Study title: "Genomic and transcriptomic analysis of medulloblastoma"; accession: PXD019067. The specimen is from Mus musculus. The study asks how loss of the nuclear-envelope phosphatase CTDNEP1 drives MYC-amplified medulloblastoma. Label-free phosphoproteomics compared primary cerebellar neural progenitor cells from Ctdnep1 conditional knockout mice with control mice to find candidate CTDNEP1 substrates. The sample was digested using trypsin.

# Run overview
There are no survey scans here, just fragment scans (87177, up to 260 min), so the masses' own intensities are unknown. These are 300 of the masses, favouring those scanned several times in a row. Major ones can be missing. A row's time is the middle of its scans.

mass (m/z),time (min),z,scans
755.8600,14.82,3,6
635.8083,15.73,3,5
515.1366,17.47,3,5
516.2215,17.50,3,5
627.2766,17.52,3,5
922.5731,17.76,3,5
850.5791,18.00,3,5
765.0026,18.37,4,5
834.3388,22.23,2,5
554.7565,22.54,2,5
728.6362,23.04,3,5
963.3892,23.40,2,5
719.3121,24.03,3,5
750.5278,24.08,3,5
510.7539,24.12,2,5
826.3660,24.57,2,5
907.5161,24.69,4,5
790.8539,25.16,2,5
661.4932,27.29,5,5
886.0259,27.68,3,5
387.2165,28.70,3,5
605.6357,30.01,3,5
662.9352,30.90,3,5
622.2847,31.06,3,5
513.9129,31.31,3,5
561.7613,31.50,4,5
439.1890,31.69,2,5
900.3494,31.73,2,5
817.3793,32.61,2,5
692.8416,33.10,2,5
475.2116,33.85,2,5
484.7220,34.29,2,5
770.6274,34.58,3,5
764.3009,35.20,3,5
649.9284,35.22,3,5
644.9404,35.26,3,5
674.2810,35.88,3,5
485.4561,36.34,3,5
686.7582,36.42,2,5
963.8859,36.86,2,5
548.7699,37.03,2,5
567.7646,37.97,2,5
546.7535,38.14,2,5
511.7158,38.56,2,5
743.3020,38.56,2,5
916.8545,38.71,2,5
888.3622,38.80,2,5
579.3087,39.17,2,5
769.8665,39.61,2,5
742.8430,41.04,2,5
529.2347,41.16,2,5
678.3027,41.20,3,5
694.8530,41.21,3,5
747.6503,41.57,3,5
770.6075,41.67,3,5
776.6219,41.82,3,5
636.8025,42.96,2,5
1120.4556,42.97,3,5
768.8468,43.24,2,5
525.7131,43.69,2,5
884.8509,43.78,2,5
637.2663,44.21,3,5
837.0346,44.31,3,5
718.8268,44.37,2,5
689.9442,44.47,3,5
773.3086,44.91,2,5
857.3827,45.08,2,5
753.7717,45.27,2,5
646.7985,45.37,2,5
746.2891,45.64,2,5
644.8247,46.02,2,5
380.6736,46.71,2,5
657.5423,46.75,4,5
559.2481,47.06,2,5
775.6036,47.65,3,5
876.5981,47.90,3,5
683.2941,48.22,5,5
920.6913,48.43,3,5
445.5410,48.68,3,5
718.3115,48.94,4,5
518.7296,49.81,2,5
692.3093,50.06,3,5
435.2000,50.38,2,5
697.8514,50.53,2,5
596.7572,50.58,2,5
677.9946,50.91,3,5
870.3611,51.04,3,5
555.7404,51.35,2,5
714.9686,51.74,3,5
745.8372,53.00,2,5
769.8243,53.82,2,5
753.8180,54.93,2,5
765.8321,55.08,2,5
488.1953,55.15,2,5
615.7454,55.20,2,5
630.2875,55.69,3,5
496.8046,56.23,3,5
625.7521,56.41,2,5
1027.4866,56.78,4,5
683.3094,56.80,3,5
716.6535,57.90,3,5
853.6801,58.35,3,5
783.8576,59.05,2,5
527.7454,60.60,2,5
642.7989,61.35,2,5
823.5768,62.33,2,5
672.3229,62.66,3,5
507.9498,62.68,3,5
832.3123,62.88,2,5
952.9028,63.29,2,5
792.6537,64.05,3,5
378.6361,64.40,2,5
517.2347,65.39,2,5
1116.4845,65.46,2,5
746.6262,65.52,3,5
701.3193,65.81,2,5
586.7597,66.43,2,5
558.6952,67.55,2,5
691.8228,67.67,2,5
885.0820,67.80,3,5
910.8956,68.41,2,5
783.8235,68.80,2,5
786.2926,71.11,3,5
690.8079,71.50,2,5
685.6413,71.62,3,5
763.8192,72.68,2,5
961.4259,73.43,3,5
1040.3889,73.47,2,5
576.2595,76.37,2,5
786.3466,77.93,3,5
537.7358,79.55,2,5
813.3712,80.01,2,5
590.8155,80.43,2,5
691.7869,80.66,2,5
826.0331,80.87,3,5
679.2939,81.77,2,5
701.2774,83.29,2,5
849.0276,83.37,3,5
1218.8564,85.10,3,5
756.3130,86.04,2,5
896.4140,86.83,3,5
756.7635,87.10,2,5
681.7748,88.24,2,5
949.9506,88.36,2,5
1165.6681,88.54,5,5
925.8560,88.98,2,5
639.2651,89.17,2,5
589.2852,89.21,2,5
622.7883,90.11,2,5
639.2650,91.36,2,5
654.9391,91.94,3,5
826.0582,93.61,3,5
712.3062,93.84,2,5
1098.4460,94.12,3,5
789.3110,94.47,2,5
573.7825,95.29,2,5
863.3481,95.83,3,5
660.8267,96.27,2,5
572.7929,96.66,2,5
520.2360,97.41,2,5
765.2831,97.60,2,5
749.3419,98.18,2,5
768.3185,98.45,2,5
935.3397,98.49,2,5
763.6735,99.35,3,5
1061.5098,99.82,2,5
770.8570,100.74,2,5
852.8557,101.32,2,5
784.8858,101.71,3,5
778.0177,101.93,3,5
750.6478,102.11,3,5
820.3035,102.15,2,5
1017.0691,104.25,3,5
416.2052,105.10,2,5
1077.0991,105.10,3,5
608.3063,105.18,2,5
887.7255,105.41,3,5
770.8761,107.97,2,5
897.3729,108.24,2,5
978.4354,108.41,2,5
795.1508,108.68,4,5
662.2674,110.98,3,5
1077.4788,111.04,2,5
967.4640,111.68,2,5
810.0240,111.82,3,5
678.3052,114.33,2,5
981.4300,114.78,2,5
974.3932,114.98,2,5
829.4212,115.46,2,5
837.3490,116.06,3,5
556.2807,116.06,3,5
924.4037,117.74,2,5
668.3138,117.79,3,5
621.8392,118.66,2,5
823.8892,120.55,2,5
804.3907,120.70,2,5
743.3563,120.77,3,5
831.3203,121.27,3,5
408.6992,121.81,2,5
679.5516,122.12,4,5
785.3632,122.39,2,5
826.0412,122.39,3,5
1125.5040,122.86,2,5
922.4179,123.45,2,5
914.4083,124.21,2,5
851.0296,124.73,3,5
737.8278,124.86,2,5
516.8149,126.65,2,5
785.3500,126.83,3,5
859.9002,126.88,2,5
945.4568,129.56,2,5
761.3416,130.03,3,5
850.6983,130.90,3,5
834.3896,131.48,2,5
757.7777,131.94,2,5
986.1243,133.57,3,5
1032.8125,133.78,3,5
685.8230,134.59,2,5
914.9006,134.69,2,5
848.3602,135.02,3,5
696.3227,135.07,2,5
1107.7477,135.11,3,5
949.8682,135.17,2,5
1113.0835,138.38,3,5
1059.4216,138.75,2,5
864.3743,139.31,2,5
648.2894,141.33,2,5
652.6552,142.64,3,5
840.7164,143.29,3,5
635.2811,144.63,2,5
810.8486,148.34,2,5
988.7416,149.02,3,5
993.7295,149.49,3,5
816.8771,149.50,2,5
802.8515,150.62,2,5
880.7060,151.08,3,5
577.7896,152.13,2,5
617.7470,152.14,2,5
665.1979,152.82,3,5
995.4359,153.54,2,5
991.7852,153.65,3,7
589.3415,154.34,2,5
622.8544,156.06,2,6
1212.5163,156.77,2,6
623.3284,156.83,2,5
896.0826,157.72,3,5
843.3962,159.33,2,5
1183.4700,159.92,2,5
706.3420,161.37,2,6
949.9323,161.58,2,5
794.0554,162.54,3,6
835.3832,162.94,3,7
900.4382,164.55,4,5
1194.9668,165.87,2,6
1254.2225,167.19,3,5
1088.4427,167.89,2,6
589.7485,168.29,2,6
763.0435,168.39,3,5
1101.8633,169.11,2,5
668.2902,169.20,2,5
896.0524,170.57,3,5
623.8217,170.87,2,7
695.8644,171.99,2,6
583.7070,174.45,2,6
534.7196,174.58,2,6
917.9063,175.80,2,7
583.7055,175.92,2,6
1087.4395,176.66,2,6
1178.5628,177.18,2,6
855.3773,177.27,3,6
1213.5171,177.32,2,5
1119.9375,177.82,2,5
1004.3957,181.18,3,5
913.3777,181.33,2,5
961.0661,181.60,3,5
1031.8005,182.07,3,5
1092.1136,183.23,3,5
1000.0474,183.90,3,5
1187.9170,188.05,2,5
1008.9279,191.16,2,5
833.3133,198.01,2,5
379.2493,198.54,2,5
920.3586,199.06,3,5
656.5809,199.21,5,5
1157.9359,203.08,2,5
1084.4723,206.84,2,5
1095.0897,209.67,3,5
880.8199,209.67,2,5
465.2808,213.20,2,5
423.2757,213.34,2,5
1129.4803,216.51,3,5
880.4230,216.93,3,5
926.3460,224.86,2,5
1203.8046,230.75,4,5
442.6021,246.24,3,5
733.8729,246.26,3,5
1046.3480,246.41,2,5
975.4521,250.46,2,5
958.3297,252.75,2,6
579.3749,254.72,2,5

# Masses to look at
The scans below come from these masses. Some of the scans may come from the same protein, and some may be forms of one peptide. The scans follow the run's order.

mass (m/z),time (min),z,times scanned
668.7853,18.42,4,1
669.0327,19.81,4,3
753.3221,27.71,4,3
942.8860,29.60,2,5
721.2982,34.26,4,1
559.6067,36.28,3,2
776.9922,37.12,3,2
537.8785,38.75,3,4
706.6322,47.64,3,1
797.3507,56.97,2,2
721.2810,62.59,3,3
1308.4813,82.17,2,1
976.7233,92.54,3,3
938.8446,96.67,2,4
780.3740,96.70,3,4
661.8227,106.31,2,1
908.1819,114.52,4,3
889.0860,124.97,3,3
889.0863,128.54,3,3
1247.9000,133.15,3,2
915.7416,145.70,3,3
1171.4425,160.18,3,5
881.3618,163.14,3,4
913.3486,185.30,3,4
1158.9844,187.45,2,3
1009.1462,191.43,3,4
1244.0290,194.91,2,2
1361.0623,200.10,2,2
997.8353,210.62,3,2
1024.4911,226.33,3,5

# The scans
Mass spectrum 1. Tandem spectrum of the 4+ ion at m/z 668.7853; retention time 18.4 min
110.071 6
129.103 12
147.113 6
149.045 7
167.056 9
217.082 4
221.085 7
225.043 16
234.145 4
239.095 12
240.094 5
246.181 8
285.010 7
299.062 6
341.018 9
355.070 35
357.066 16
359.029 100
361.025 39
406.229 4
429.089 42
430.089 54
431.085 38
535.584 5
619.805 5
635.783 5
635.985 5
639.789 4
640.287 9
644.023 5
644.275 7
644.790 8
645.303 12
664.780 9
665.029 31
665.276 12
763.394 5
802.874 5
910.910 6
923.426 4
Assignment: HGPSSSHIHNTGADS(ph)PSC(cam)SNGVASTK
Confidence in the match: 30%
Next best: HGPSSS(ph)HIHNTGADSPSC(cam)SNGVASTK (5%); HGPSS(ph)SHIHNTGADSPSC(cam)SNGVASTK (5%); HGPS(ph)SSHIHNTGADSPSC(cam)SNGVASTK (5%)
Too few site-determining ions to place the modification firmly.
Source protein: Ran-binding protein 10 (Ranbp10, Q6VN19), if the peptide is right
Interpreted peaks (top candidate): y(1)+ 147.11 | y(4)+ 406.23 | y(8)+ 763.39 | y(9)+ 923.43 | y(1)-H2O+ 129.10 | imm H 110.07

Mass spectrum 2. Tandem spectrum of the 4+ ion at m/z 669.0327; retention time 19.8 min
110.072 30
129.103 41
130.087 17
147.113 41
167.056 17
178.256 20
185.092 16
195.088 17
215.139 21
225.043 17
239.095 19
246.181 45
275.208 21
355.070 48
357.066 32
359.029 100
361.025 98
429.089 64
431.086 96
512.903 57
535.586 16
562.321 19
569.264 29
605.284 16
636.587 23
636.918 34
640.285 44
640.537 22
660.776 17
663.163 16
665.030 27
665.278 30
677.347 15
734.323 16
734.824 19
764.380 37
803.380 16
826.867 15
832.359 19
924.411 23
Assignment: HGPSSSHIHNTGADS(ph)PSC(cam)SN(deam)GVASTK
Confidence in the match: 85%
Source protein: Ran-binding protein 10 (Ranbp10, Q6VN19)
Interpreted peaks: y(1)+ 147.11 | y(6)+ 562.32 | y(7)+ 677.35 | y(8)+ 764.38 | y(9)+ 924.41 | b(2)+ 195.09 | b(8)+ 803.38 | y(1)-H2O+ 129.10 | y(1)-NH3+ 130.09 | b(11)-H2O++ 569.26 | b(15)-H3PO4++ 734.32 | imm H 110.07 | b(15)-H3PO4++ iso1 734.82

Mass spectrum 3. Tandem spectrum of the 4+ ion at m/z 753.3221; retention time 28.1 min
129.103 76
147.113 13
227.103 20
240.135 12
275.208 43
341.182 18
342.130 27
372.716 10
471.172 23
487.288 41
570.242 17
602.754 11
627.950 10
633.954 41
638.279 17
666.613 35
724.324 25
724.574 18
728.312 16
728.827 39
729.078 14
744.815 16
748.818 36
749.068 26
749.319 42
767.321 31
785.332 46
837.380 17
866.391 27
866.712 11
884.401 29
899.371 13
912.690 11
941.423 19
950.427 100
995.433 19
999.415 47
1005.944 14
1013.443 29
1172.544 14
Assignment: EGKPEDEVEPEDEEKS(ph)DEDEKPDKK
Confidence in the match: 90%
Source protein: Transcription elongation factor A protein-like 3 (Tceal3, Q8R0A5)
Interpreted peaks: y(1)+ 147.11 | y(2)+ 275.21 | y(4)+ 487.29 | y(6)++ 372.72 | y(16)++ 999.42 | y(16)+++ 666.61 | y(22)+++ 899.37 | b(7)+ 785.33 | b(8)+ 884.40 | b(9)+ 1013.44 | b(23)+++ 912.69 | y(1)-H2O+ 129.10 | y(10)-H3PO4+ 1172.54 | y(14)-H3PO4++ 837.38 | y(16)-H3PO4++ 950.43 | b(6)-H2O+ 638.28 | b(7)-H2O+ 767.32 | b(8)-H2O+ 866.39 | b(9)-H2O+ 995.43 | precursor-H3PO4++++ 728.83 | precursor-H2O++++ 748.82 | precursor-NH3++++ 749.07 | internal PE 227.10 | internal KPD 341.18 | internal PED 342.13 | internal PEDE 471.17 | internal PEDEV 570.24 | internal PEDEEK 728.31 | precursor-H3PO4++++ iso1 729.08 | precursor-NH3++++ iso1 749.32

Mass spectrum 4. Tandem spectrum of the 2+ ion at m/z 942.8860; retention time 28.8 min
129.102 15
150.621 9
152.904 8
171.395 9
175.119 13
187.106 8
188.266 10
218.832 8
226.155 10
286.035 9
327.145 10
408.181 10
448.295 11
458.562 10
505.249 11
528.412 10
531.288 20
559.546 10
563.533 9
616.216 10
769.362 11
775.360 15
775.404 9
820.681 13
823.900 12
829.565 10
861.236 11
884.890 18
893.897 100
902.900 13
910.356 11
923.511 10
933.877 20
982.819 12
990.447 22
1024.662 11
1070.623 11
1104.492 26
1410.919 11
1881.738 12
Assignment: GTDDS(ph)PKNSQEDLQDR
Confidence in the match: 75%
Next best: GT(ph)DDSPKNSQEDLQDR (10%)
Too few site-determining ions to place the modification firmly.
Source protein: Transcription elongation factor A protein-like 3 (Tceal3, Q8R0A5) (or a close relative)
Interpreted peaks (top candidate): y(1)+ 175.12 | y(4)+ 531.29 | y(6)+ 775.36 | y(8)+ 990.45 | y(9)+ 1104.49 | precursor-H3PO4++ 893.90 | precursor-H2O++ 933.88

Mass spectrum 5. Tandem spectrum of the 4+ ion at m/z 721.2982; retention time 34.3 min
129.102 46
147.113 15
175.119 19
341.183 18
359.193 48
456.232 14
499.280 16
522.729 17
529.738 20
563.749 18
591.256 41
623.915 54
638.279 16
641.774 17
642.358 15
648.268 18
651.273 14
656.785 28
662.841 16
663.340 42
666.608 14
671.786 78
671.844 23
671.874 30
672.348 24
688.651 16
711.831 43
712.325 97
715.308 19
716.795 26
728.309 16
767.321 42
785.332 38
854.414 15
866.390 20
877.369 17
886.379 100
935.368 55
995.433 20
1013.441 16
Against scan 3, this peptide measures about 128.10 Da lighter. The peaks in common include that scan's b(7)+, b(9)+ and y(1)+. Shifted by that mass, divided by the ion's charge: that scan's y(4)+ to 359.19 (y(3)+ here), y(16)++ to 935.37 (y(15)++ here), y(16)+++ to 623.92 (y(15)+++ here).
Assignment: EGKPEDEVEPEDEEKS(ph)DEDEKPDK
Confidence in the match: 60%
Source protein: Transcription elongation factor A protein-like 3 (Tceal3, Q8R0A5), if the peptide is right
Interpreted peaks: y(1)+ 147.11 | y(3)+ 359.19 | y(15)++ 935.37 | y(15)+++ 623.92 | b(7)+ 785.33 | b(9)+ 1013.44 | y(1)-H2O+ 129.10 | y(3)-H2O+ 341.18 | y(9)-H3PO4++ 522.73 | y(15)-H3PO4++ 886.38 | b(6)-H2O+ 638.28 | b(7)-H2O+ 767.32 | b(8)-H2O+ 866.39 | b(9)-H2O+ 995.43 | precursor-H2O++++ 716.80 | internal PEDEEK 728.31

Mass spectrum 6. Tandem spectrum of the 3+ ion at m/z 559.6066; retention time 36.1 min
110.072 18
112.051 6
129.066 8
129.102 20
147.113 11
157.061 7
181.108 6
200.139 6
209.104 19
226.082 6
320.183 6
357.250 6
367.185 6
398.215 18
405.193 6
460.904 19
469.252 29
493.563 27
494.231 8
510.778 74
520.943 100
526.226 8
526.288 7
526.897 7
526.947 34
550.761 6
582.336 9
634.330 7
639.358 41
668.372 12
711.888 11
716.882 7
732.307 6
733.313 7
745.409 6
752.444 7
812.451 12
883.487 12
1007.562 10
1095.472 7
Assignment: S(ph)SSEAKPASLGLAGGHK
Confidence in the match: 50%
Next best: SS(ph)SEAKPASLGLAGGHK (45%)
Too few site-determining ions to place the modification firmly.
Source protein: Protein capicua homolog (Cic, Q924A2)
Interpreted peaks (top candidate): y(1)+ 147.11 | y(4)+ 398.22 | y(5)+ 469.25 | y(6)+ 582.34 | y(7)+ 639.36 | y(7)++ 320.18 | y(8)+ 752.44 | y(11)+ 1007.56 | y(14)++ 668.37 | y(15)++ 711.89 | b(11)+ 1095.47 | y(1)-H2O+ 129.10 | b(2)-H3PO4+ 157.06 | precursor-H3PO4+++ 526.95 | imm H 110.07

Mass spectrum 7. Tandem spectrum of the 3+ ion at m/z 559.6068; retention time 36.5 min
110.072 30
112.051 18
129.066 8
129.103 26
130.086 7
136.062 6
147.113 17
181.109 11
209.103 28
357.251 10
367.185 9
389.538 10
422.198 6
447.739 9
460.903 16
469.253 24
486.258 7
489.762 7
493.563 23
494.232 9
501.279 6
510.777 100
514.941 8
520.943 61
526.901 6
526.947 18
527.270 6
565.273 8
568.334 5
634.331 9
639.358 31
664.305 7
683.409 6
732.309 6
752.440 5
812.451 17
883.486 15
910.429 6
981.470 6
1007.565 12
Assignment: S(ph)SSEAKPASLGLAGGHK
Confidence in the match: 35%
Next best: SS(ph)SEAKPASLGLAGGHK (30%); SSS(ph)EAKPASLGLAGGHK (20%)
Too few site-determining ions to place the modification firmly.
Source protein: Protein capicua homolog (Cic, Q924A2)
Interpreted peaks (top candidate): y(1)+ 147.11 | y(5)+ 469.25 | y(7)+ 639.36 | y(8)+ 752.44 | y(11)+ 1007.57 | y(12)++ 568.33 | y(1)-H2O+ 129.10 | y(1)-NH3+ 130.09 | precursor-H3PO4+++ 526.95 | imm H 110.07

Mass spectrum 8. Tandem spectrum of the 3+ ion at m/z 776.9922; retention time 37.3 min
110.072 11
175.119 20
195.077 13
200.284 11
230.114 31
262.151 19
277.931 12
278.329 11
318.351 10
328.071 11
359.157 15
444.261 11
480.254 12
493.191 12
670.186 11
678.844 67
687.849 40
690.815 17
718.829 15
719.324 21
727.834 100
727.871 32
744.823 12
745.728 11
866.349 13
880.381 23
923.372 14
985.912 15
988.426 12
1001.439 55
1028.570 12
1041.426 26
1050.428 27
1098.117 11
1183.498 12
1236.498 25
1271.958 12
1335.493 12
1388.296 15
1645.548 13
Assignment: TQEISRPNS(ph)PSEGEGESSDSR
Confidence in the match: 80%
Next best: TQEIS(ph)RPNSPSEGEGESSDSR (10%)
Too few site-determining ions to place the modification firmly.
Source protein: Arginine-glutamic acid dipeptide repeats protein (Rere, Q80TZ9)
Interpreted peaks (top candidate): y(1)+ 175.12 | y(2)+ 262.15 | y(8)+ 866.35 | y(9)+ 923.37 | y(12)+ 1236.50 | y(18)++ 985.91 | y(19)++ 1050.43 | b(2)+ 230.11 | b(3)+ 359.16 | y(17)-H3PO4++ 880.38 | y(19)-H3PO4++ 1001.44 | y(19)-H2O++ 1041.43

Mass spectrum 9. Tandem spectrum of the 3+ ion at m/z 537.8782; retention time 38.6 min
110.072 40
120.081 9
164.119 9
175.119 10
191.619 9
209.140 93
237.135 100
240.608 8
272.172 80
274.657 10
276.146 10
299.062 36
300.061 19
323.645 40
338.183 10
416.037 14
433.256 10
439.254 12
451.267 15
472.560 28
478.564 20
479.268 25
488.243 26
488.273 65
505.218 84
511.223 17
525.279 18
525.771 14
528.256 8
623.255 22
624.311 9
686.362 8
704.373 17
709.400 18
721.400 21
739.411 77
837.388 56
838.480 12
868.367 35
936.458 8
Assignment: unknown

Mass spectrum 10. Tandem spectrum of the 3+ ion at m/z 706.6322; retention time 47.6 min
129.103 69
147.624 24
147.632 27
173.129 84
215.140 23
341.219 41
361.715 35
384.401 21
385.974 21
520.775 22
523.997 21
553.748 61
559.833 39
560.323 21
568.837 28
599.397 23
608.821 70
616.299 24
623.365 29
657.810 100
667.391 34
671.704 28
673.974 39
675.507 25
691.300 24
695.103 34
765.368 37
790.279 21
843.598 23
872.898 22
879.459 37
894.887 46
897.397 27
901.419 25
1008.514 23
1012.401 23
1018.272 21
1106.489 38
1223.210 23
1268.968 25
Assignment: KNS(ph)TDLDSAPEDPTS(ph)PKR
Confidence in the match: 20%
Next best: KNSTDLDS(ph)APEDPTS(ph)PKR (15%); KNST(ph)DLDSAPEDPTS(ph)PKR (15%)
Too few site-determining ions to place the modification firmly.
Source protein: Protein capicua homolog (Cic, Q924A2), if the peptide is right
Interpreted peaks (top candidate): y(6)+ 765.37 | y(9)+ 1106.49 | y(9)++ 553.75 | b(9)+ 1012.40 | y(6)-H3PO4+ 667.39 | y(9)-H3PO4+ 1008.51 | precursor-H3PO4+++ 673.97

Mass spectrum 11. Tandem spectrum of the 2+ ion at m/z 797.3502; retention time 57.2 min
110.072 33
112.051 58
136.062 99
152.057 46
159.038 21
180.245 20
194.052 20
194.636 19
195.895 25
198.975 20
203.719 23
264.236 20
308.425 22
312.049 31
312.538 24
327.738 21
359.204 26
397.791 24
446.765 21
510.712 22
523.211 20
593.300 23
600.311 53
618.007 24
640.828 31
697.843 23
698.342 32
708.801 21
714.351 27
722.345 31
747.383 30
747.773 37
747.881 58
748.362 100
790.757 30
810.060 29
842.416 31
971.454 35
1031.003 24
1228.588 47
Assignment: S(ph)PTGSLEQNPEQAR
Confidence in the match: 90%
Source protein: Rearranged L-myc fusion sequence (Rlf, A2A7F4)
Interpreted peaks: y(5)+ 600.31 | y(6)+ 714.35 | y(7)+ 842.42 | y(8)+ 971.45 | y(11)+ 1228.59 | precursor-H3PO4++ 748.36

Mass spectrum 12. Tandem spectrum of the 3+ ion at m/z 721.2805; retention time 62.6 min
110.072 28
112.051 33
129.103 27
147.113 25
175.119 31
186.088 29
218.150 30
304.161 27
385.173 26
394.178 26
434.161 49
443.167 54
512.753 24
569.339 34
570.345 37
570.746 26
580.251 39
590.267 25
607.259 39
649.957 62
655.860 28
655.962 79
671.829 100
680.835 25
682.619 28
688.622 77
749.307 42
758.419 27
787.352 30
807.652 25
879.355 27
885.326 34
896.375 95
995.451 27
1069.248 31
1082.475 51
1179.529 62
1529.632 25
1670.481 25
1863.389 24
Assignment: ERDHS(ph)PT(ph)PSVFNSDEER
Confidence in the match: 99%
Source protein: Pre-mRNA 3'-end-processing factor FIP1 (Fip1l1, Q9D824)
Interpreted peaks: y(1)+ 175.12 | y(2)+ 304.16 | y(6)+ 749.31 | y(7)+ 896.38 | y(8)+ 995.45 | y(9)+ 1082.48 | y(10)+ 1179.53 | y(10)++ 590.27 | y(7)-NH3+ 879.36 | b(5)-H3PO4+ 607.26 | b(7)-H3PO4+ 885.33 | b(7)-H3PO4++ 443.17 | precursor-H3PO4+++ 688.62 | imm H 110.07

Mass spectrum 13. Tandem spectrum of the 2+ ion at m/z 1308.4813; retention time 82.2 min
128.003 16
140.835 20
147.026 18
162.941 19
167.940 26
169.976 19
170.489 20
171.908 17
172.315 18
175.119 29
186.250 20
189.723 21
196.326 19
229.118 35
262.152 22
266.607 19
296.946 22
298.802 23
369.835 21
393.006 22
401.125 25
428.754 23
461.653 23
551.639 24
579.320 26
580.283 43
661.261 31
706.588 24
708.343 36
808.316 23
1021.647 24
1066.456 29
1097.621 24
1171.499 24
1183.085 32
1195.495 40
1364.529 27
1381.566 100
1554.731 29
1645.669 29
Assignment: VEEDS(ph)DSETYGEENDEQGNFSR
Confidence in the match: 50%
Next best: VEEDSDS(ph)ETYGEENDEQGNFSR (35%)
Too few site-determining ions to place the modification firmly.
Source protein: Cell death regulator Aven (Aven, Q9D9K3)
Interpreted peaks (top candidate): y(1)+ 175.12 | y(2)+ 262.15 | y(5)+ 580.28 | y(6)+ 708.34 | y(9)+ 1066.46 | y(10)+ 1195.50 | y(12)+ 1381.57 | y(14)+ 1645.67 | b(2)+ 229.12 | y(12)-NH3+ 1364.53

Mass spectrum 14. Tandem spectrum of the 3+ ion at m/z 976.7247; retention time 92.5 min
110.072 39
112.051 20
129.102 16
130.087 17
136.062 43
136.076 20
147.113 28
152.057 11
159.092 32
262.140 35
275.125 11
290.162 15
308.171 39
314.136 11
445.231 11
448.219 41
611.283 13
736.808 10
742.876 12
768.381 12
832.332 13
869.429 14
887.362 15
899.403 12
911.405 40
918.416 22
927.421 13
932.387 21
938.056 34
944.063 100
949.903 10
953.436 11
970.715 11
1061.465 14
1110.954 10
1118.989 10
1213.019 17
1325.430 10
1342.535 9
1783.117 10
Assignment: IGHHSTS(ph)DDSSAYRS(ph)VDEVNYWDK
Confidence in the match: 20%
Next best: IGHHS(ph)TSDDSSAYRS(ph)VDEVNYWDK (15%); IGHHST(ph)SDDSSAYRS(ph)VDEVNYWDK (10%); IGHHSTS(ph)DDSS(ph)AYRSVDEVNYWDK (5%)
Too few site-determining ions to place the modification firmly.
Source protein: 2-oxoisovalerate dehydrogenase subunit alpha, mitochondrial (Bckdha, P50136), if the peptide is right
Interpreted peaks (top candidate): y(1)+ 147.11 | y(2)+ 262.14 | y(3)+ 448.22 | y(4)+ 611.28 | y(7)+ 953.44 | y(15)++ 949.90 | b(3)+ 308.17 | b(4)+ 445.23 | y(1)-H2O+ 129.10 | y(1)-NH3+ 130.09 | y(11)-H2O++ 736.81 | b(3)-H2O+ 290.16 | b(9)-H3PO4+ 932.39 | b(15)-H3PO4++ 832.33 | b(23)-H3PO4++ 1342.54 | precursor-H3PO4+++ 944.06 | precursor-H2O+++ 970.72 | internal HH 275.13 | imm H 110.07 | imm Y 136.08 | imm W 159.09

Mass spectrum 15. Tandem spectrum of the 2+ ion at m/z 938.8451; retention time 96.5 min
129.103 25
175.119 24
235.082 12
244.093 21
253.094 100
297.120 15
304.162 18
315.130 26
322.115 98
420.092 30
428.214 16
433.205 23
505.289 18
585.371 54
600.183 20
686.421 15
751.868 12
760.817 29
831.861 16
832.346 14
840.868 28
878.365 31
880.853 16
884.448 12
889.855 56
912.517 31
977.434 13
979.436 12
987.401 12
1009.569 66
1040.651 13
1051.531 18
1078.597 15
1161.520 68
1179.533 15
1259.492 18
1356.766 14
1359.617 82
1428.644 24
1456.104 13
Assignment: DHS(ph)PTPSVFNS(ph)DEER
Confidence in the match: 99%
Source protein: Pre-mRNA 3'-end-processing factor FIP1 (Fip1l1, Q9D824)
Interpreted peaks: y(1)+ 175.12 | y(2)+ 304.16 | y(3)+ 433.21 | y(10)+ 1259.49 | b(2)+ 253.09 | b(3)+ 420.09 | y(7)-H3PO4+ 878.37 | y(8)-H3PO4+ 977.43 | y(10)-H3PO4+ 1161.52 | y(12)-H3PO4+ 1359.62 | y(14)-H3PO4++ 832.35 | b(2)-H2O+ 235.08 | b(3)-H3PO4+ 322.12 | b(5)-H2O+ 600.18 | precursor-H3PO4++ 889.86

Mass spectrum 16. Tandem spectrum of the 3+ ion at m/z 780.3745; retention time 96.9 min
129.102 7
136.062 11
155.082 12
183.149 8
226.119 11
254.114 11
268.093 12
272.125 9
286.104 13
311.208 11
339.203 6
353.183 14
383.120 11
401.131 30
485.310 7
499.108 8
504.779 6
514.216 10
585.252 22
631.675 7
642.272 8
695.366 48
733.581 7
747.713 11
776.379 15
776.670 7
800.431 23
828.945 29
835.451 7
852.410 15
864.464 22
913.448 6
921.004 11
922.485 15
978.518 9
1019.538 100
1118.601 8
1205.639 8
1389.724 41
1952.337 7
Assignment: S(ph)SEDLAGPLPSSVPSSTTSSKPK
Confidence in the match: 60%
Next best: SS(ph)EDLAGPLPSSVPSSTTSSKPK (35%)
Too few site-determining ions to place the modification firmly.
Source protein: SH2B adapter protein 1 (Sh2b1, Q91ZM2)
Interpreted peaks (top candidate): y(8)+ 835.45 | y(9)+ 922.49 | y(10)+ 1019.54 | y(11)+ 1118.60 | y(12)+ 1205.64 | y(14)+ 1389.72 | y(14)++ 695.37 | y(16)++ 800.43 | y(17)++ 828.95 | y(18)++ 864.46 | y(19)++ 921.00 | y(20)++ 978.52 | b(4)+ 499.11 | y(1)-H2O+ 129.10 | b(3)-H3PO4+ 286.10 | b(4)-H3PO4+ 401.13 | b(5)-H3PO4+ 514.22 | b(6)-H3PO4+ 585.25 | b(7)-H3PO4+ 642.27 | b(9)-H3PO4+ 852.41 | precursor-H3PO4+++ 747.71 | internal GP 155.08 | internal AGP 226.12 | internal PSS-H2O 254.11 | internal PSS 272.13 | internal LAGP 339.20

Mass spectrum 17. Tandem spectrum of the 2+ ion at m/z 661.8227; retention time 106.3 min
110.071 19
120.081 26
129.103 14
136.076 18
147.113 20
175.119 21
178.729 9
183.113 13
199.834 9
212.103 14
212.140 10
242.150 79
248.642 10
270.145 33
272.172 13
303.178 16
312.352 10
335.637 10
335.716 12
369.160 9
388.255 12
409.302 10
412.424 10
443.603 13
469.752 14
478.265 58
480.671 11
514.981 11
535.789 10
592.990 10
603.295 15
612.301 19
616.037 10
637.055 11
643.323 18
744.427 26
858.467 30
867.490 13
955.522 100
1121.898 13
Assignment: S(ph)SLPNGEGLQLK
Confidence in the match: 50%
Next best: SS(ph)LPNGEGLQLK (40%)
Too few site-determining ions to place the modification firmly.
Source protein: Protein phosphatase 1H (Ppm1h, Q3UYC0)
Interpreted peaks (top candidate): y(1)+ 147.11 | y(3)+ 388.26 | y(7)+ 744.43 | y(8)+ 858.47 | y(9)+ 955.52 | y(9)++ 478.27 | y(1)-H2O+ 129.10 | y(9)-NH3++ 469.75 | b(3)-H3PO4+ 270.15

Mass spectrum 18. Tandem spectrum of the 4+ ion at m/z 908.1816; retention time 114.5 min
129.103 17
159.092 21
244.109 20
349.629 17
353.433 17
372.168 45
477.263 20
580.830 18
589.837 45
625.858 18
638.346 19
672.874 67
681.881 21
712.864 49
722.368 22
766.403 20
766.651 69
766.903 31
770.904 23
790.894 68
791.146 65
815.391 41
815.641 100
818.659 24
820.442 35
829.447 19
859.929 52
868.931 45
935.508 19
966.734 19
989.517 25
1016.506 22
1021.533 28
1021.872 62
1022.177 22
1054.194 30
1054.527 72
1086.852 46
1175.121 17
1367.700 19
Assignment: WGQPPSPTPVPRPPDADPNT(ph)PS(ph)PKPLEGRPER
Confidence in the match: 50%
Source protein: Chromodomain-helicase-DNA-binding protein 4 (Chd4, Q6PDQ2), if the peptide is right
Interpreted peaks: y(8)++ 477.26 | y(10)++ 589.84 | y(29)+++ 1086.85 | y(29)++++ 815.39 | b(2)+ 244.11 | b(3)+ 372.17 | y(8)-H2O+ 935.51 | y(10)-H2O++ 580.83 | y(12)-H3PO4++ 672.87 | y(12)-H2O++ 712.86 | y(15)-H3PO4++ 868.93 | imm W 159.09 | y(29)++++ iso1 815.64

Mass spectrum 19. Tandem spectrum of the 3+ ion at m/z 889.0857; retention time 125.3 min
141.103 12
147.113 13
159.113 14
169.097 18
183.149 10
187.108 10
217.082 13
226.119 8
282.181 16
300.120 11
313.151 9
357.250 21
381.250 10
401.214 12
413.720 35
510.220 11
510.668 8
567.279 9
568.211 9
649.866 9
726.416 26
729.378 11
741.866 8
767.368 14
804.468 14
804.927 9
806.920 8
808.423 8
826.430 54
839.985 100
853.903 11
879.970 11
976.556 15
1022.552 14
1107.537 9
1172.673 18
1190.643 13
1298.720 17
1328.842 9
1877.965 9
Assignment: TPTPSTPGDTQPNT(ph)PAPVPPAEDGIK
Confidence in the match: 50%
Next best: T(ph)PTPSTPGDTQPNTPAPVPPAEDGIK (15%); TPT(ph)PSTPGDTQPNTPAPVPPAEDGIK (10%); TPTPST(ph)PGDTQPNTPAPVPPAEDGIK (5%)
Too few site-determining ions to place the modification firmly.
Source protein: Chromodomain-helicase-DNA-binding protein 4 (Chd4, Q6PDQ2), if the peptide is right
Interpreted peaks (top candidate): y(1)+ 147.11 | y(3)++ 159.11 | y(7)+ 729.38 | y(8)+ 826.43 | y(8)++ 413.72 | y(10)+ 1022.55 | y(12)+ 1190.64 | y(8)-H2O+ 808.42 | y(16)-H3PO4++ 806.92 | b(6)-H2O+ 567.28 | internal PPAED 510.22

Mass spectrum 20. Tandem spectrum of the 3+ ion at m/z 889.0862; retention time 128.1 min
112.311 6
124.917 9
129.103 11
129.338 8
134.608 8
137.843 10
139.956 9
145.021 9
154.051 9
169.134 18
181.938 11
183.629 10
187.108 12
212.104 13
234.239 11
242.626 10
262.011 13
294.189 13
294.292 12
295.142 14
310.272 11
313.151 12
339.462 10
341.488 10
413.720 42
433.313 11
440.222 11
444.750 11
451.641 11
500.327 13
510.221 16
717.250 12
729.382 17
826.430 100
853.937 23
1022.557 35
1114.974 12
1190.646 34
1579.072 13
Assignment: TPTPSTPGDTQPNT(ph)PAPVPPAEDGIK
Confidence in the match: 20%
Next best: T(ph)PTPSTPGDTQPNTPAPVPPAEDGIK (15%); TPT(ph)PSTPGDTQPNTPAPVPPAEDGIK (10%); TPTPST(ph)PGDTQPNTPAPVPPAEDGIK (10%)
Too few site-determining ions to place the modification firmly.
Source protein: Chromodomain-helicase-DNA-binding protein 4 (Chd4, Q6PDQ2), if the peptide is right
Interpreted peaks (top candidate): y(7)+ 729.38 | y(8)+ 826.43 | y(8)++ 413.72 | y(10)+ 1022.56 | y(12)+ 1190.65 | y(1)-H2O+ 129.10 | internal PPAED 510.22

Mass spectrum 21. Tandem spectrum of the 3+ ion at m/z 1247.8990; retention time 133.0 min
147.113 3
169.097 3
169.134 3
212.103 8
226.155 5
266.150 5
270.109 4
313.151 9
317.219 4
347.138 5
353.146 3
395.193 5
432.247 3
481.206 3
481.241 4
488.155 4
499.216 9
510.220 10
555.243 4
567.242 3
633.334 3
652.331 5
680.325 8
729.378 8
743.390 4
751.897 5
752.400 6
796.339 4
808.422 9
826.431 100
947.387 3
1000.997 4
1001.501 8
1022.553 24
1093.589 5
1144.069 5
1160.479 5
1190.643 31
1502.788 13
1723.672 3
Assignment: MSQPGS(ph)PS(ph)PKTPTPSTPGDTQPNTPAPVPPAEDGIK
Confidence in the match: 35%
Next best: MSQPGS(ph)PSPKT(ph)PTPSTPGDTQPNTPAPVPPAEDGIK (15%); MSQPGSPS(ph)PKT(ph)PTPSTPGDTQPNTPAPVPPAEDGIK (15%); MSQPGS(ph)PSPKTPT(ph)PSTPGDTQPNTPAPVPPAEDGIK (5%)
Too few site-determining ions to place the modification firmly.
Source protein: Chromodomain-helicase-DNA-binding protein 4 (Chd4, Q6PDQ2), if the peptide is right
Interpreted peaks (top candidate): y(1)+ 147.11 | y(3)+ 317.22 | y(4)+ 432.25 | y(7)+ 729.38 | y(8)+ 826.43 | y(10)+ 1022.55 | y(11)+ 1093.59 | y(12)+ 1190.64 | y(15)+ 1502.79 | y(15)++ 751.90 | y(20)++ 1001.00 | b(3)+ 347.14 | y(8)-H2O+ 808.42 | y(15)-NH3++ 743.39 | b(11)-H3PO4+ 1160.48 | b(16)-H2O+ 1723.67 | internal PA 169.10 | internal PN 212.10 | internal PK 226.16 | internal PAP 266.15 | internal PGD 270.11 | internal SQP 313.15 | internal PPAE 395.19 | internal PNTPA 481.24 | internal PGDTQ 499.22 | internal PPAED 510.22 | internal PSTPGD 555.24 | internal PPAEDG 567.24 | y(15)++ iso1 752.40 | y(20)++ iso1 1001.50

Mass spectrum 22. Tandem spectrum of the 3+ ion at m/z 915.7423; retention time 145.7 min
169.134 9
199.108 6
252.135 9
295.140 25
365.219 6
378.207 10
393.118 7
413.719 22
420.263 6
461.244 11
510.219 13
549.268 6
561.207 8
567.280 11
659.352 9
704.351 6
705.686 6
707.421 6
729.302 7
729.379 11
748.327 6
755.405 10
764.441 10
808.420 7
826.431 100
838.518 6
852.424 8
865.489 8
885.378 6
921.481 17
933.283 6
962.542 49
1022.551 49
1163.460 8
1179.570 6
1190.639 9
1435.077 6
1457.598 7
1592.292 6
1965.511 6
Assignment: TPT(ph)PSTPGDTQPNT(ph)PAPVPPAEDGIK
Confidence in the match: 35%
Next best: TPTPST(ph)PGDTQPNT(ph)PAPVPPAEDGIK (25%); TPTPS(ph)TPGDTQPNT(ph)PAPVPPAEDGIK (15%); TPTPSTPGDT(ph)QPNT(ph)PAPVPPAEDGIK (5%)
Too few site-determining ions to place the modification firmly.
Source protein: Chromodomain-helicase-DNA-binding protein 4 (Chd4, Q6PDQ2), if the peptide is right
Interpreted peaks (top candidate): y(7)+ 729.38 | y(8)+ 826.43 | y(8)++ 413.72 | y(10)+ 1022.55 | y(12)+ 1190.64 | b(2)+ 199.11 | b(11)+ 1163.46 | y(8)-H2O+ 808.42 | b(6)-H3PO4+ 567.28 | b(14)-H3PO4+ 1457.60 | internal PAPV 365.22 | internal PNT(ph) 393.12 | internal PPAED 510.22 | internal PNT(ph)PA 561.21

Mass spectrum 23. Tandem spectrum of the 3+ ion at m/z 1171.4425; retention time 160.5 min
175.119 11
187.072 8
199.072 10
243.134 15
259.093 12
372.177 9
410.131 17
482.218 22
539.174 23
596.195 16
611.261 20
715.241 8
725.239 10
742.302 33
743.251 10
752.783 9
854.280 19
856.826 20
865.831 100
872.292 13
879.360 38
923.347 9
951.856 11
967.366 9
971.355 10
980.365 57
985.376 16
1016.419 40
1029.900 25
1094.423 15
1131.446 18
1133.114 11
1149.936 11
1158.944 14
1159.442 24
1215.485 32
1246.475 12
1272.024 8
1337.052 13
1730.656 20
Assignment: EDNS(ph)EGEEILEEVGGDPEEEDDHHMEFC(cam)R
Confidence in the match: 99%
Source protein: Chromodomain-helicase-DNA-binding protein 4 (Chd4, Q6PDQ2)
Interpreted peaks: y(1)+ 175.12 | y(3)+ 482.22 | y(4)+ 611.26 | y(5)+ 742.30 | y(6)+ 879.36 | y(7)+ 1016.42 | y(8)+ 1131.45 | y(9)+ 1246.48 | y(11)++ 752.78 | y(13)+ 1730.66 | y(13)++ 865.83 | y(14)++ 923.35 | y(15)++ 951.86 | y(16)++ 980.37 | y(17)++ 1029.90 | y(18)++ 1094.42 | y(19)++ 1158.94 | y(20)++ 1215.49 | y(21)++ 1272.02 | y(13)-H2O++ 856.83 | y(16)-H2O++ 971.36 | y(19)-H2O++ 1149.94 | b(7)-H3PO4+ 743.25 | b(8)-H3PO4+ 872.29 | b(9)-H3PO4+ 985.38 | internal EG 187.07 | internal EI 243.13 | internal EE 259.09 | internal EEI 372.18 | internal PEEEDD 715.24 | y(19)++ iso1 1159.44

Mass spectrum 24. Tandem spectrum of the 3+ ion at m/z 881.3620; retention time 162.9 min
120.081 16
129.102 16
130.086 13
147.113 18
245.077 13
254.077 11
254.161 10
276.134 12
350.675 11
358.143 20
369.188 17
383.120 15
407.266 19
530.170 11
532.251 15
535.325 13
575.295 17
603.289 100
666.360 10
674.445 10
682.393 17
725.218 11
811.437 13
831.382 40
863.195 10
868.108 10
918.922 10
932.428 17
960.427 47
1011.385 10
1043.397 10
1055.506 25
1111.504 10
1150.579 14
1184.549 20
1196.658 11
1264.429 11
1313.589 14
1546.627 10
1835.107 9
Assignment: RPDYAPMESS(ph)DEEDEEFQFIK
Confidence in the match: 55%
Next best: RPDYAPMES(ph)SDEEDEEFQFIK (40%)
Too few site-determining ions to place the modification firmly.
Source protein: Microfibrillar-associated protein 1A (Mfap1a, C0HKD8)
Interpreted peaks (top candidate): y(1)+ 147.11 | y(3)+ 407.27 | y(4)+ 535.33 | y(5)+ 682.39 | y(6)+ 811.44 | y(8)+ 1055.51 | y(9)+ 1184.55 | y(10)+ 1313.59 | b(2)+ 254.16 | b(3)+ 369.19 | b(4)+ 532.25 | b(5)+ 603.29 | b(6)++ 350.68 | b(7)+ 831.38 | b(8)+ 960.43 | y(1)-H2O+ 129.10 | y(1)-NH3+ 130.09 | y(16)-H2O++ 1011.39 | a(5)+ 575.30 | a(8)+ 932.43 | internal DE 245.08 | internal FQ 276.13 | internal PME 358.14 | imm F 120.08

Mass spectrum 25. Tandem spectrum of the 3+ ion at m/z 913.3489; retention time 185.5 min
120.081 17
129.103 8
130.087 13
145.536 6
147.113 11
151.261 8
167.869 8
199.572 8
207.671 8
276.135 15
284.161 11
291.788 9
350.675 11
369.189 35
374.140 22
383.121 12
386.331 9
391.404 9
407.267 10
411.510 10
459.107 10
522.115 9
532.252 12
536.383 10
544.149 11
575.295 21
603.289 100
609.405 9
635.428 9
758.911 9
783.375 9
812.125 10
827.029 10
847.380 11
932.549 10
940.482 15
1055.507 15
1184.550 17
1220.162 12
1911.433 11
Assignment: RPDYAPM(ox)ES(ph)S(ph)DEEDEEFQFIK
Confidence in the match: 99%
Source protein: Microfibrillar-associated protein 1A (Mfap1a, C0HKD8)
Interpreted peaks: y(1)+ 147.11 | y(3)+ 407.27 | y(7)+ 940.48 | y(8)+ 1055.51 | y(9)+ 1184.55 | b(3)+ 369.19 | b(4)+ 532.25 | b(5)+ 603.29 | b(6)++ 350.68 | b(7)+ 847.38 | y(1)-H2O+ 129.10 | y(1)-NH3+ 130.09 | b(7)-CH4SO+ 783.38 | a(5)+ 575.30 | internal FQ 276.14 | internal PM(ox)E 374.14 | imm F 120.08

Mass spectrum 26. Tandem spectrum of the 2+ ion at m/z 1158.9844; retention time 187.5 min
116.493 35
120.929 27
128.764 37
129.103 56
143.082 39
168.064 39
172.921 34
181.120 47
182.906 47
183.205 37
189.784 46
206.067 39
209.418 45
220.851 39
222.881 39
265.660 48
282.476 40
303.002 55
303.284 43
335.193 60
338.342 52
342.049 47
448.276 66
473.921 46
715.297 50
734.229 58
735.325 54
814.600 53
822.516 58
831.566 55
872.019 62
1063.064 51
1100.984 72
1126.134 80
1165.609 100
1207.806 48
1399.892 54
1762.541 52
Assignment: AASADSTT(ph)EGT(ph)PTDGFTVLSTK
Confidence in the match: 15%
Next best: AASADS(ph)TTEGT(ph)PTDGFTVLSTK (10%); AASADS(ph)TT(ph)EGTPTDGFTVLSTK (5%); AASADST(ph)TEGT(ph)PTDGFTVLSTK (5%)
Too few site-determining ions to place the modification firmly.
Source protein: Core histone macro-H2A.1 (Macroh2a1, Q9QZQ8), if the peptide is right
Interpreted peaks (top candidate): y(3)+ 335.19 | y(4)+ 448.28 | y(11)+ 1165.61 | b(2)+ 143.08 | y(1)-H2O+ 129.10

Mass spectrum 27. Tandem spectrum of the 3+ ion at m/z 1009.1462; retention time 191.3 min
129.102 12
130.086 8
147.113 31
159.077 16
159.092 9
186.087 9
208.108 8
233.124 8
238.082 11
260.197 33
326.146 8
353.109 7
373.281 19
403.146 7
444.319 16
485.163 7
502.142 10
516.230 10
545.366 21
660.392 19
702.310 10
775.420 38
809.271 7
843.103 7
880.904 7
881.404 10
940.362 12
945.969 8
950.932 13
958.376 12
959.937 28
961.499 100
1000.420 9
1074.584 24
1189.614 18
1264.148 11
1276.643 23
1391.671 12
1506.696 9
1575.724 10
Assignment: TGSSSPPGGLSKPGSQLDS(ph)MLGSLQSDLNK
Confidence in the match: 20%
Next best: TGSSS(ph)PPGGLSKPGSQLDSMLGSLQSDLNK (15%); TGSSSPPGGLSKPGS(ph)QLDSMLGSLQSDLNK (10%); TGSSSPPGGLS(ph)KPGSQLDSMLGSLQSDLNK (10%)
Too few site-determining ions to place the modification firmly.
Source protein: Paxillin (Pxn, Q8VI36), if the peptide is right
Interpreted peaks (top candidate): y(1)+ 147.11 | y(9)+ 961.50 | y(10)+ 1074.58 | b(2)+ 159.08 | y(1)-H2O+ 129.10 | y(1)-NH3+ 130.09

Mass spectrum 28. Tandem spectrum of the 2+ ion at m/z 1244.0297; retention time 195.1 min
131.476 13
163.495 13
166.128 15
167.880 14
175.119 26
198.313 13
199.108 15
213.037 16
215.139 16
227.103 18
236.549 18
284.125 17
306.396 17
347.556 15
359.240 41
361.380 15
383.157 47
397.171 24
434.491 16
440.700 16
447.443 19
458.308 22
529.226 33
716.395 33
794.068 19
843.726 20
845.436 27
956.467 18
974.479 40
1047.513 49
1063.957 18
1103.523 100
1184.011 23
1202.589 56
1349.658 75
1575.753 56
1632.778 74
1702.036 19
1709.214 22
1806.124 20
Assignment: ELGDSS(ph)GEGPEFVEEEEEVALR
Confidence in the match: 55%
Next best: ELGDS(ph)SGEGPEFVEEEEEVALR (45%)
Too few site-determining ions to place the modification firmly.
Source protein: Chromodomain-helicase-DNA-binding protein 4 (Chd4, Q6PDQ2)
Interpreted peaks (top candidate): y(1)+ 175.12 | y(3)+ 359.24 | y(4)+ 458.31 | y(6)+ 716.40 | y(7)+ 845.44 | y(8)+ 974.48 | y(9)+ 1103.52 | y(10)+ 1202.59 | y(11)+ 1349.66 | y(13)+ 1575.75 | y(14)+ 1632.78 | y(8)-H2O+ 956.47 | b(4)-H2O+ 397.17 | a(2)+ 215.14 | internal PE-CO 199.11 | internal PE 227.10 | internal EGP 284.13

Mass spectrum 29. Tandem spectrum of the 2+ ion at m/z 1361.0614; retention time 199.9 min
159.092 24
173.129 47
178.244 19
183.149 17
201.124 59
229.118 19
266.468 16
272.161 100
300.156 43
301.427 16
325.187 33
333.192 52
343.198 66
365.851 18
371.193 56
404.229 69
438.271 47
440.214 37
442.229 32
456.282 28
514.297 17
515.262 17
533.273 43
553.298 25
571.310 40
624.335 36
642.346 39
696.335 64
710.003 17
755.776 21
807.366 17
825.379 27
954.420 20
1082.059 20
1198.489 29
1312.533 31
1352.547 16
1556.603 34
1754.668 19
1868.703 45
Assignment: SLAALDALNT(ph)DDENDEEEYEAWK
Confidence in the match: 99%
Source protein: Microfibrillar-associated protein 1A (Mfap1a, C0HKD8)
Interpreted peaks: y(2)+ 333.19 | y(3)+ 404.23 | y(4)+ 533.27 | y(5)+ 696.34 | y(6)+ 825.38 | y(7)+ 954.42 | y(9)+ 1198.49 | y(10)+ 1312.53 | y(12)+ 1556.60 | b(2)+ 201.12 | b(3)+ 272.16 | b(4)+ 343.20 | b(5)+ 456.28 | b(6)+ 571.31 | b(7)+ 642.35 | y(4)-H2O+ 515.26 | y(6)-H2O+ 807.37 | y(14)-H3PO4+ 1754.67 | y(15)-H3PO4+ 1868.70 | b(4)-H2O+ 325.19 | b(5)-H2O+ 438.27 | b(6)-H2O+ 553.30 | b(7)-H2O+ 624.34 | a(2)+ 173.13 | precursor-NH3++ 1352.55 | internal LD 229.12 | internal ALD 300.16 | internal AALD 371.19 | imm W 159.09

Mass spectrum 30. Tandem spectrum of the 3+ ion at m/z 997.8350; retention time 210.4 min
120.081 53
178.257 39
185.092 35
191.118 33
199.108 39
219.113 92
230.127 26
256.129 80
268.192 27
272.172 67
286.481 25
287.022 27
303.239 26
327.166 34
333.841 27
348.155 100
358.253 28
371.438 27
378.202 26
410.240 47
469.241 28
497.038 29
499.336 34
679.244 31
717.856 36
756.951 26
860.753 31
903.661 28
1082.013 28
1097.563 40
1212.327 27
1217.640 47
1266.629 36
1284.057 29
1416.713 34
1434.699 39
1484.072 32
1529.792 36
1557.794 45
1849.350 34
Assignment: FAELPEFRPEEVLPSPTLQSLATS(ph)PR
Confidence in the match: 35%
Next best: FAELPEFRPEEVLPSPTLQS(ph)LATSPR (20%)
Too few site-determining ions to place the modification firmly.
Source protein: Protein capicua homolog (Cic, Q924A2), if the peptide is right
Interpreted peaks (top candidate): y(2)+ 272.17 | y(13)+ 1434.70 | y(13)++ 717.86 | b(2)+ 219.11 | b(3)+ 348.16 | b(13)+ 1557.79 | b(22)-H2O++ 1217.64 | a(2)+ 191.12 | a(13)+ 1529.79 | imm F 120.08

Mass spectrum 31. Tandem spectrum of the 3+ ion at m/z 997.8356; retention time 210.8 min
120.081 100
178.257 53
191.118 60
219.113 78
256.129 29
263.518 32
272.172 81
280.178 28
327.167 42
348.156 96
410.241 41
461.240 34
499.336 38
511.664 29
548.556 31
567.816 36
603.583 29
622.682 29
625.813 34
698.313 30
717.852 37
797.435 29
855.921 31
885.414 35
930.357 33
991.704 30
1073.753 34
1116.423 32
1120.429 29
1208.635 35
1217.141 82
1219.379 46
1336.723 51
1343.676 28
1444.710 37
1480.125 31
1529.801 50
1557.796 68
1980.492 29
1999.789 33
Assignment: FAELPEFRPEEVLPSPTLQSLATS(ph)PR
Confidence in the match: 60%
Next best: FAELPEFRPEEVLPSPTLQS(ph)LATSPR (25%); FAELPEFRPEEVLPSPTLQSLAT(ph)SPR (5%)
Too few site-determining ions to place the modification firmly.
Source protein: Protein capicua homolog (Cic, Q924A2)
Interpreted peaks (top candidate): y(2)+ 272.17 | y(11)++ 625.81 | y(13)++ 717.85 | b(2)+ 219.11 | b(3)+ 348.16 | b(4)+ 461.24 | b(12)+ 1444.71 | b(13)+ 1557.80 | y(13)-H3PO4+ 1336.72 | y(22)-H3PO4++ 1217.14 | a(2)+ 191.12 | a(13)+ 1529.80 | imm F 120.08

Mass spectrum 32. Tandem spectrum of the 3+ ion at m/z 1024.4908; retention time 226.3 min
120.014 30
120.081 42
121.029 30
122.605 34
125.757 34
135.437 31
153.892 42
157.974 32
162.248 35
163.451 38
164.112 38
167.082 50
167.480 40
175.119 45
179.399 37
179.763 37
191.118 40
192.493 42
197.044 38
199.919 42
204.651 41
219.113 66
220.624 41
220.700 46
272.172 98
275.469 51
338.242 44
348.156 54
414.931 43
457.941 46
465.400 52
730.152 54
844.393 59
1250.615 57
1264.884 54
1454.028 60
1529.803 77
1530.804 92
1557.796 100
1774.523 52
Assignment: FAELPEFRPEEVLPS(ph)PTLQS(ph)LATSPR
Confidence in the match: 25%
Next best: FAELPEFRPEEVLPS(ph)PTLQSLATS(ph)PR (15%); FAELPEFRPEEVLPSPTLQS(ph)LATS(ph)PR (10%)
Too few site-determining ions to place the modification firmly.
Source protein: Protein capicua homolog (Cic, Q924A2), if the peptide is right
Interpreted peaks (top candidate): y(1)+ 175.12 | y(2)+ 272.17 | y(11)+ 1250.62 | b(2)+ 219.11 | b(3)+ 348.16 | b(13)+ 1557.80 | a(2)+ 191.12 | a(13)+ 1529.80 | imm F 120.08 | a(13)+ iso1 1530.80

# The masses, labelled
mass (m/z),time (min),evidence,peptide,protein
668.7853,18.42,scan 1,HGPSSSHIHNTGADS(ph)PSC(cam)SNGVASTK (only a guess),"Ranbp10, if the peptide is right"
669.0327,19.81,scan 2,HGPSSSHIHNTGADS(ph)PSC(cam)SN(deam)GVASTK,Ranbp10
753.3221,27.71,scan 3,EGKPEDEVEPEDEEKS(ph)DEDEKPDKK,Tceal3
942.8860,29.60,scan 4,GTDDS(ph)PKNSQEDLQDR (site uncertain),Tceal3 (or a close relative)
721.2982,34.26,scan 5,EGKPEDEVEPEDEEKS(ph)DEDEKPDK (uncertain),"Tceal3, if the peptide is right"
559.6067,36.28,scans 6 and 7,S(ph)SSEAKPASLGLAGGHK (site uncertain),Cic
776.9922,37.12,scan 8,TQEISRPNS(ph)PSEGEGESSDSR (site uncertain),Rere
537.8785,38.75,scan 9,unassigned,-
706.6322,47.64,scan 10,KNS(ph)TDLDSAPEDPTS(ph)PKR (only a guess),"Cic, if the peptide is right"
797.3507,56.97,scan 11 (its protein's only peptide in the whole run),S(ph)PTGSLEQNPEQAR,Rlf (rests on one peptide)
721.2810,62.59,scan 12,ERDHS(ph)PT(ph)PSVFNSDEER,Fip1l1
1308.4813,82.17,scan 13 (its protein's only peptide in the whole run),VEEDS(ph)DSETYGEENDEQGNFSR (site uncertain),Aven (rests on one peptide)
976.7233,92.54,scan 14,IGHHSTS(ph)DDSSAYRS(ph)VDEVNYWDK (only a guess),"Bckdha, if the peptide is right"
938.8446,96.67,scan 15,DHS(ph)PTPSVFNS(ph)DEER,Fip1l1
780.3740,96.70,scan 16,S(ph)SEDLAGPLPSSVPSSTTSSKPK (site uncertain),Sh2b1
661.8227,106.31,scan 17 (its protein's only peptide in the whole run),S(ph)SLPNGEGLQLK (site uncertain),Ppm1h (rests on one peptide)
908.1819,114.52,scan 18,WGQPPSPTPVPRPPDADPNT(ph)PS(ph)PKPLEGRPER (only a guess),"Chd4, if the peptide is right"
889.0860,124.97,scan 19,TPTPSTPGDTQPNT(ph)PAPVPPAEDGIK (uncertain),"Chd4, if the peptide is right"
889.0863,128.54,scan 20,TPTPSTPGDTQPNT(ph)PAPVPPAEDGIK (only a guess),"Chd4, if the peptide is right"
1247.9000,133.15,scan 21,MSQPGS(ph)PS(ph)PKTPTPSTPGDTQPNTPAPVPPAEDGIK (only a guess),"Chd4, if the peptide is right"
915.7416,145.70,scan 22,TPT(ph)PSTPGDTQPNT(ph)PAPVPPAEDGIK (only a guess),"Chd4, if the peptide is right"
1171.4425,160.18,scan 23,EDNS(ph)EGEEILEEVGGDPEEEDDHHMEFC(cam)R,Chd4
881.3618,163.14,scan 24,RPDYAPMESS(ph)DEEDEEFQFIK (site uncertain),Mfap1a
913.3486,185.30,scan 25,RPDYAPM(ox)ES(ph)S(ph)DEEDEEFQFIK,Mfap1a
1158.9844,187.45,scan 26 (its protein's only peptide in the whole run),AASADSTT(ph)EGT(ph)PTDGFTVLSTK (only a guess),"Macroh2a1, if the peptide is right (rests on one peptide)"
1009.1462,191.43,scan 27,TGSSSPPGGLSKPGSQLDS(ph)MLGSLQSDLNK (only a guess),"Pxn, if the peptide is right"
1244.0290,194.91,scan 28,ELGDSS(ph)GEGPEFVEEEEEVALR (site uncertain),Chd4
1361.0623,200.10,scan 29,SLAALDALNT(ph)DDENDEEEYEAWK,Mfap1a
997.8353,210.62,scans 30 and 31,FAELPEFRPEEVLPSPTLQSLATS(ph)PR (site uncertain),Cic
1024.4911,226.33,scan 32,FAELPEFRPEEVLPS(ph)PTLQS(ph)LATSPR (only a guess),"Cic, if the peptide is right"

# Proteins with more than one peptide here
- Scans 3 and 4: 2 peptides of Transcription elongation factor A protein-like 3 (Tceal3, Q8R0A5). These scans cover residues 15-39 and 116-131 of its 200 residues. 1 of the peptides could also come from a close relative. Scan 5 may belong here too.
- Scans 6, 7 and 31: 2 peptides of Protein capicua homolog (Cic, Q924A2). These scans cover residues 1184-1200 and 2261-2286 of its 2510 residues. Scans 10, 30 and 32 may belong here too.
- Scans 12 and 15: 2 peptides of Pre-mRNA 3'-end-processing factor FIP1 (Fip1l1, Q9D824). These scans cover residues 475-491 of its 581 residues.
- Scans 23 and 28: 2 peptides of Chromodomain-helicase-DNA-binding protein 4 (Chd4, Q6PDQ2). These scans cover residues 74-95 and 418-446 of its 1915 residues. Scans 18, 19, 20, 21 and 22 may belong here too.
- Scans 24, 25 and 29: 2 peptides of Microfibrillar-associated protein 1A (Mfap1a, C0HKD8). These scans cover residues 44-64 and 258-280 of its 439 residues.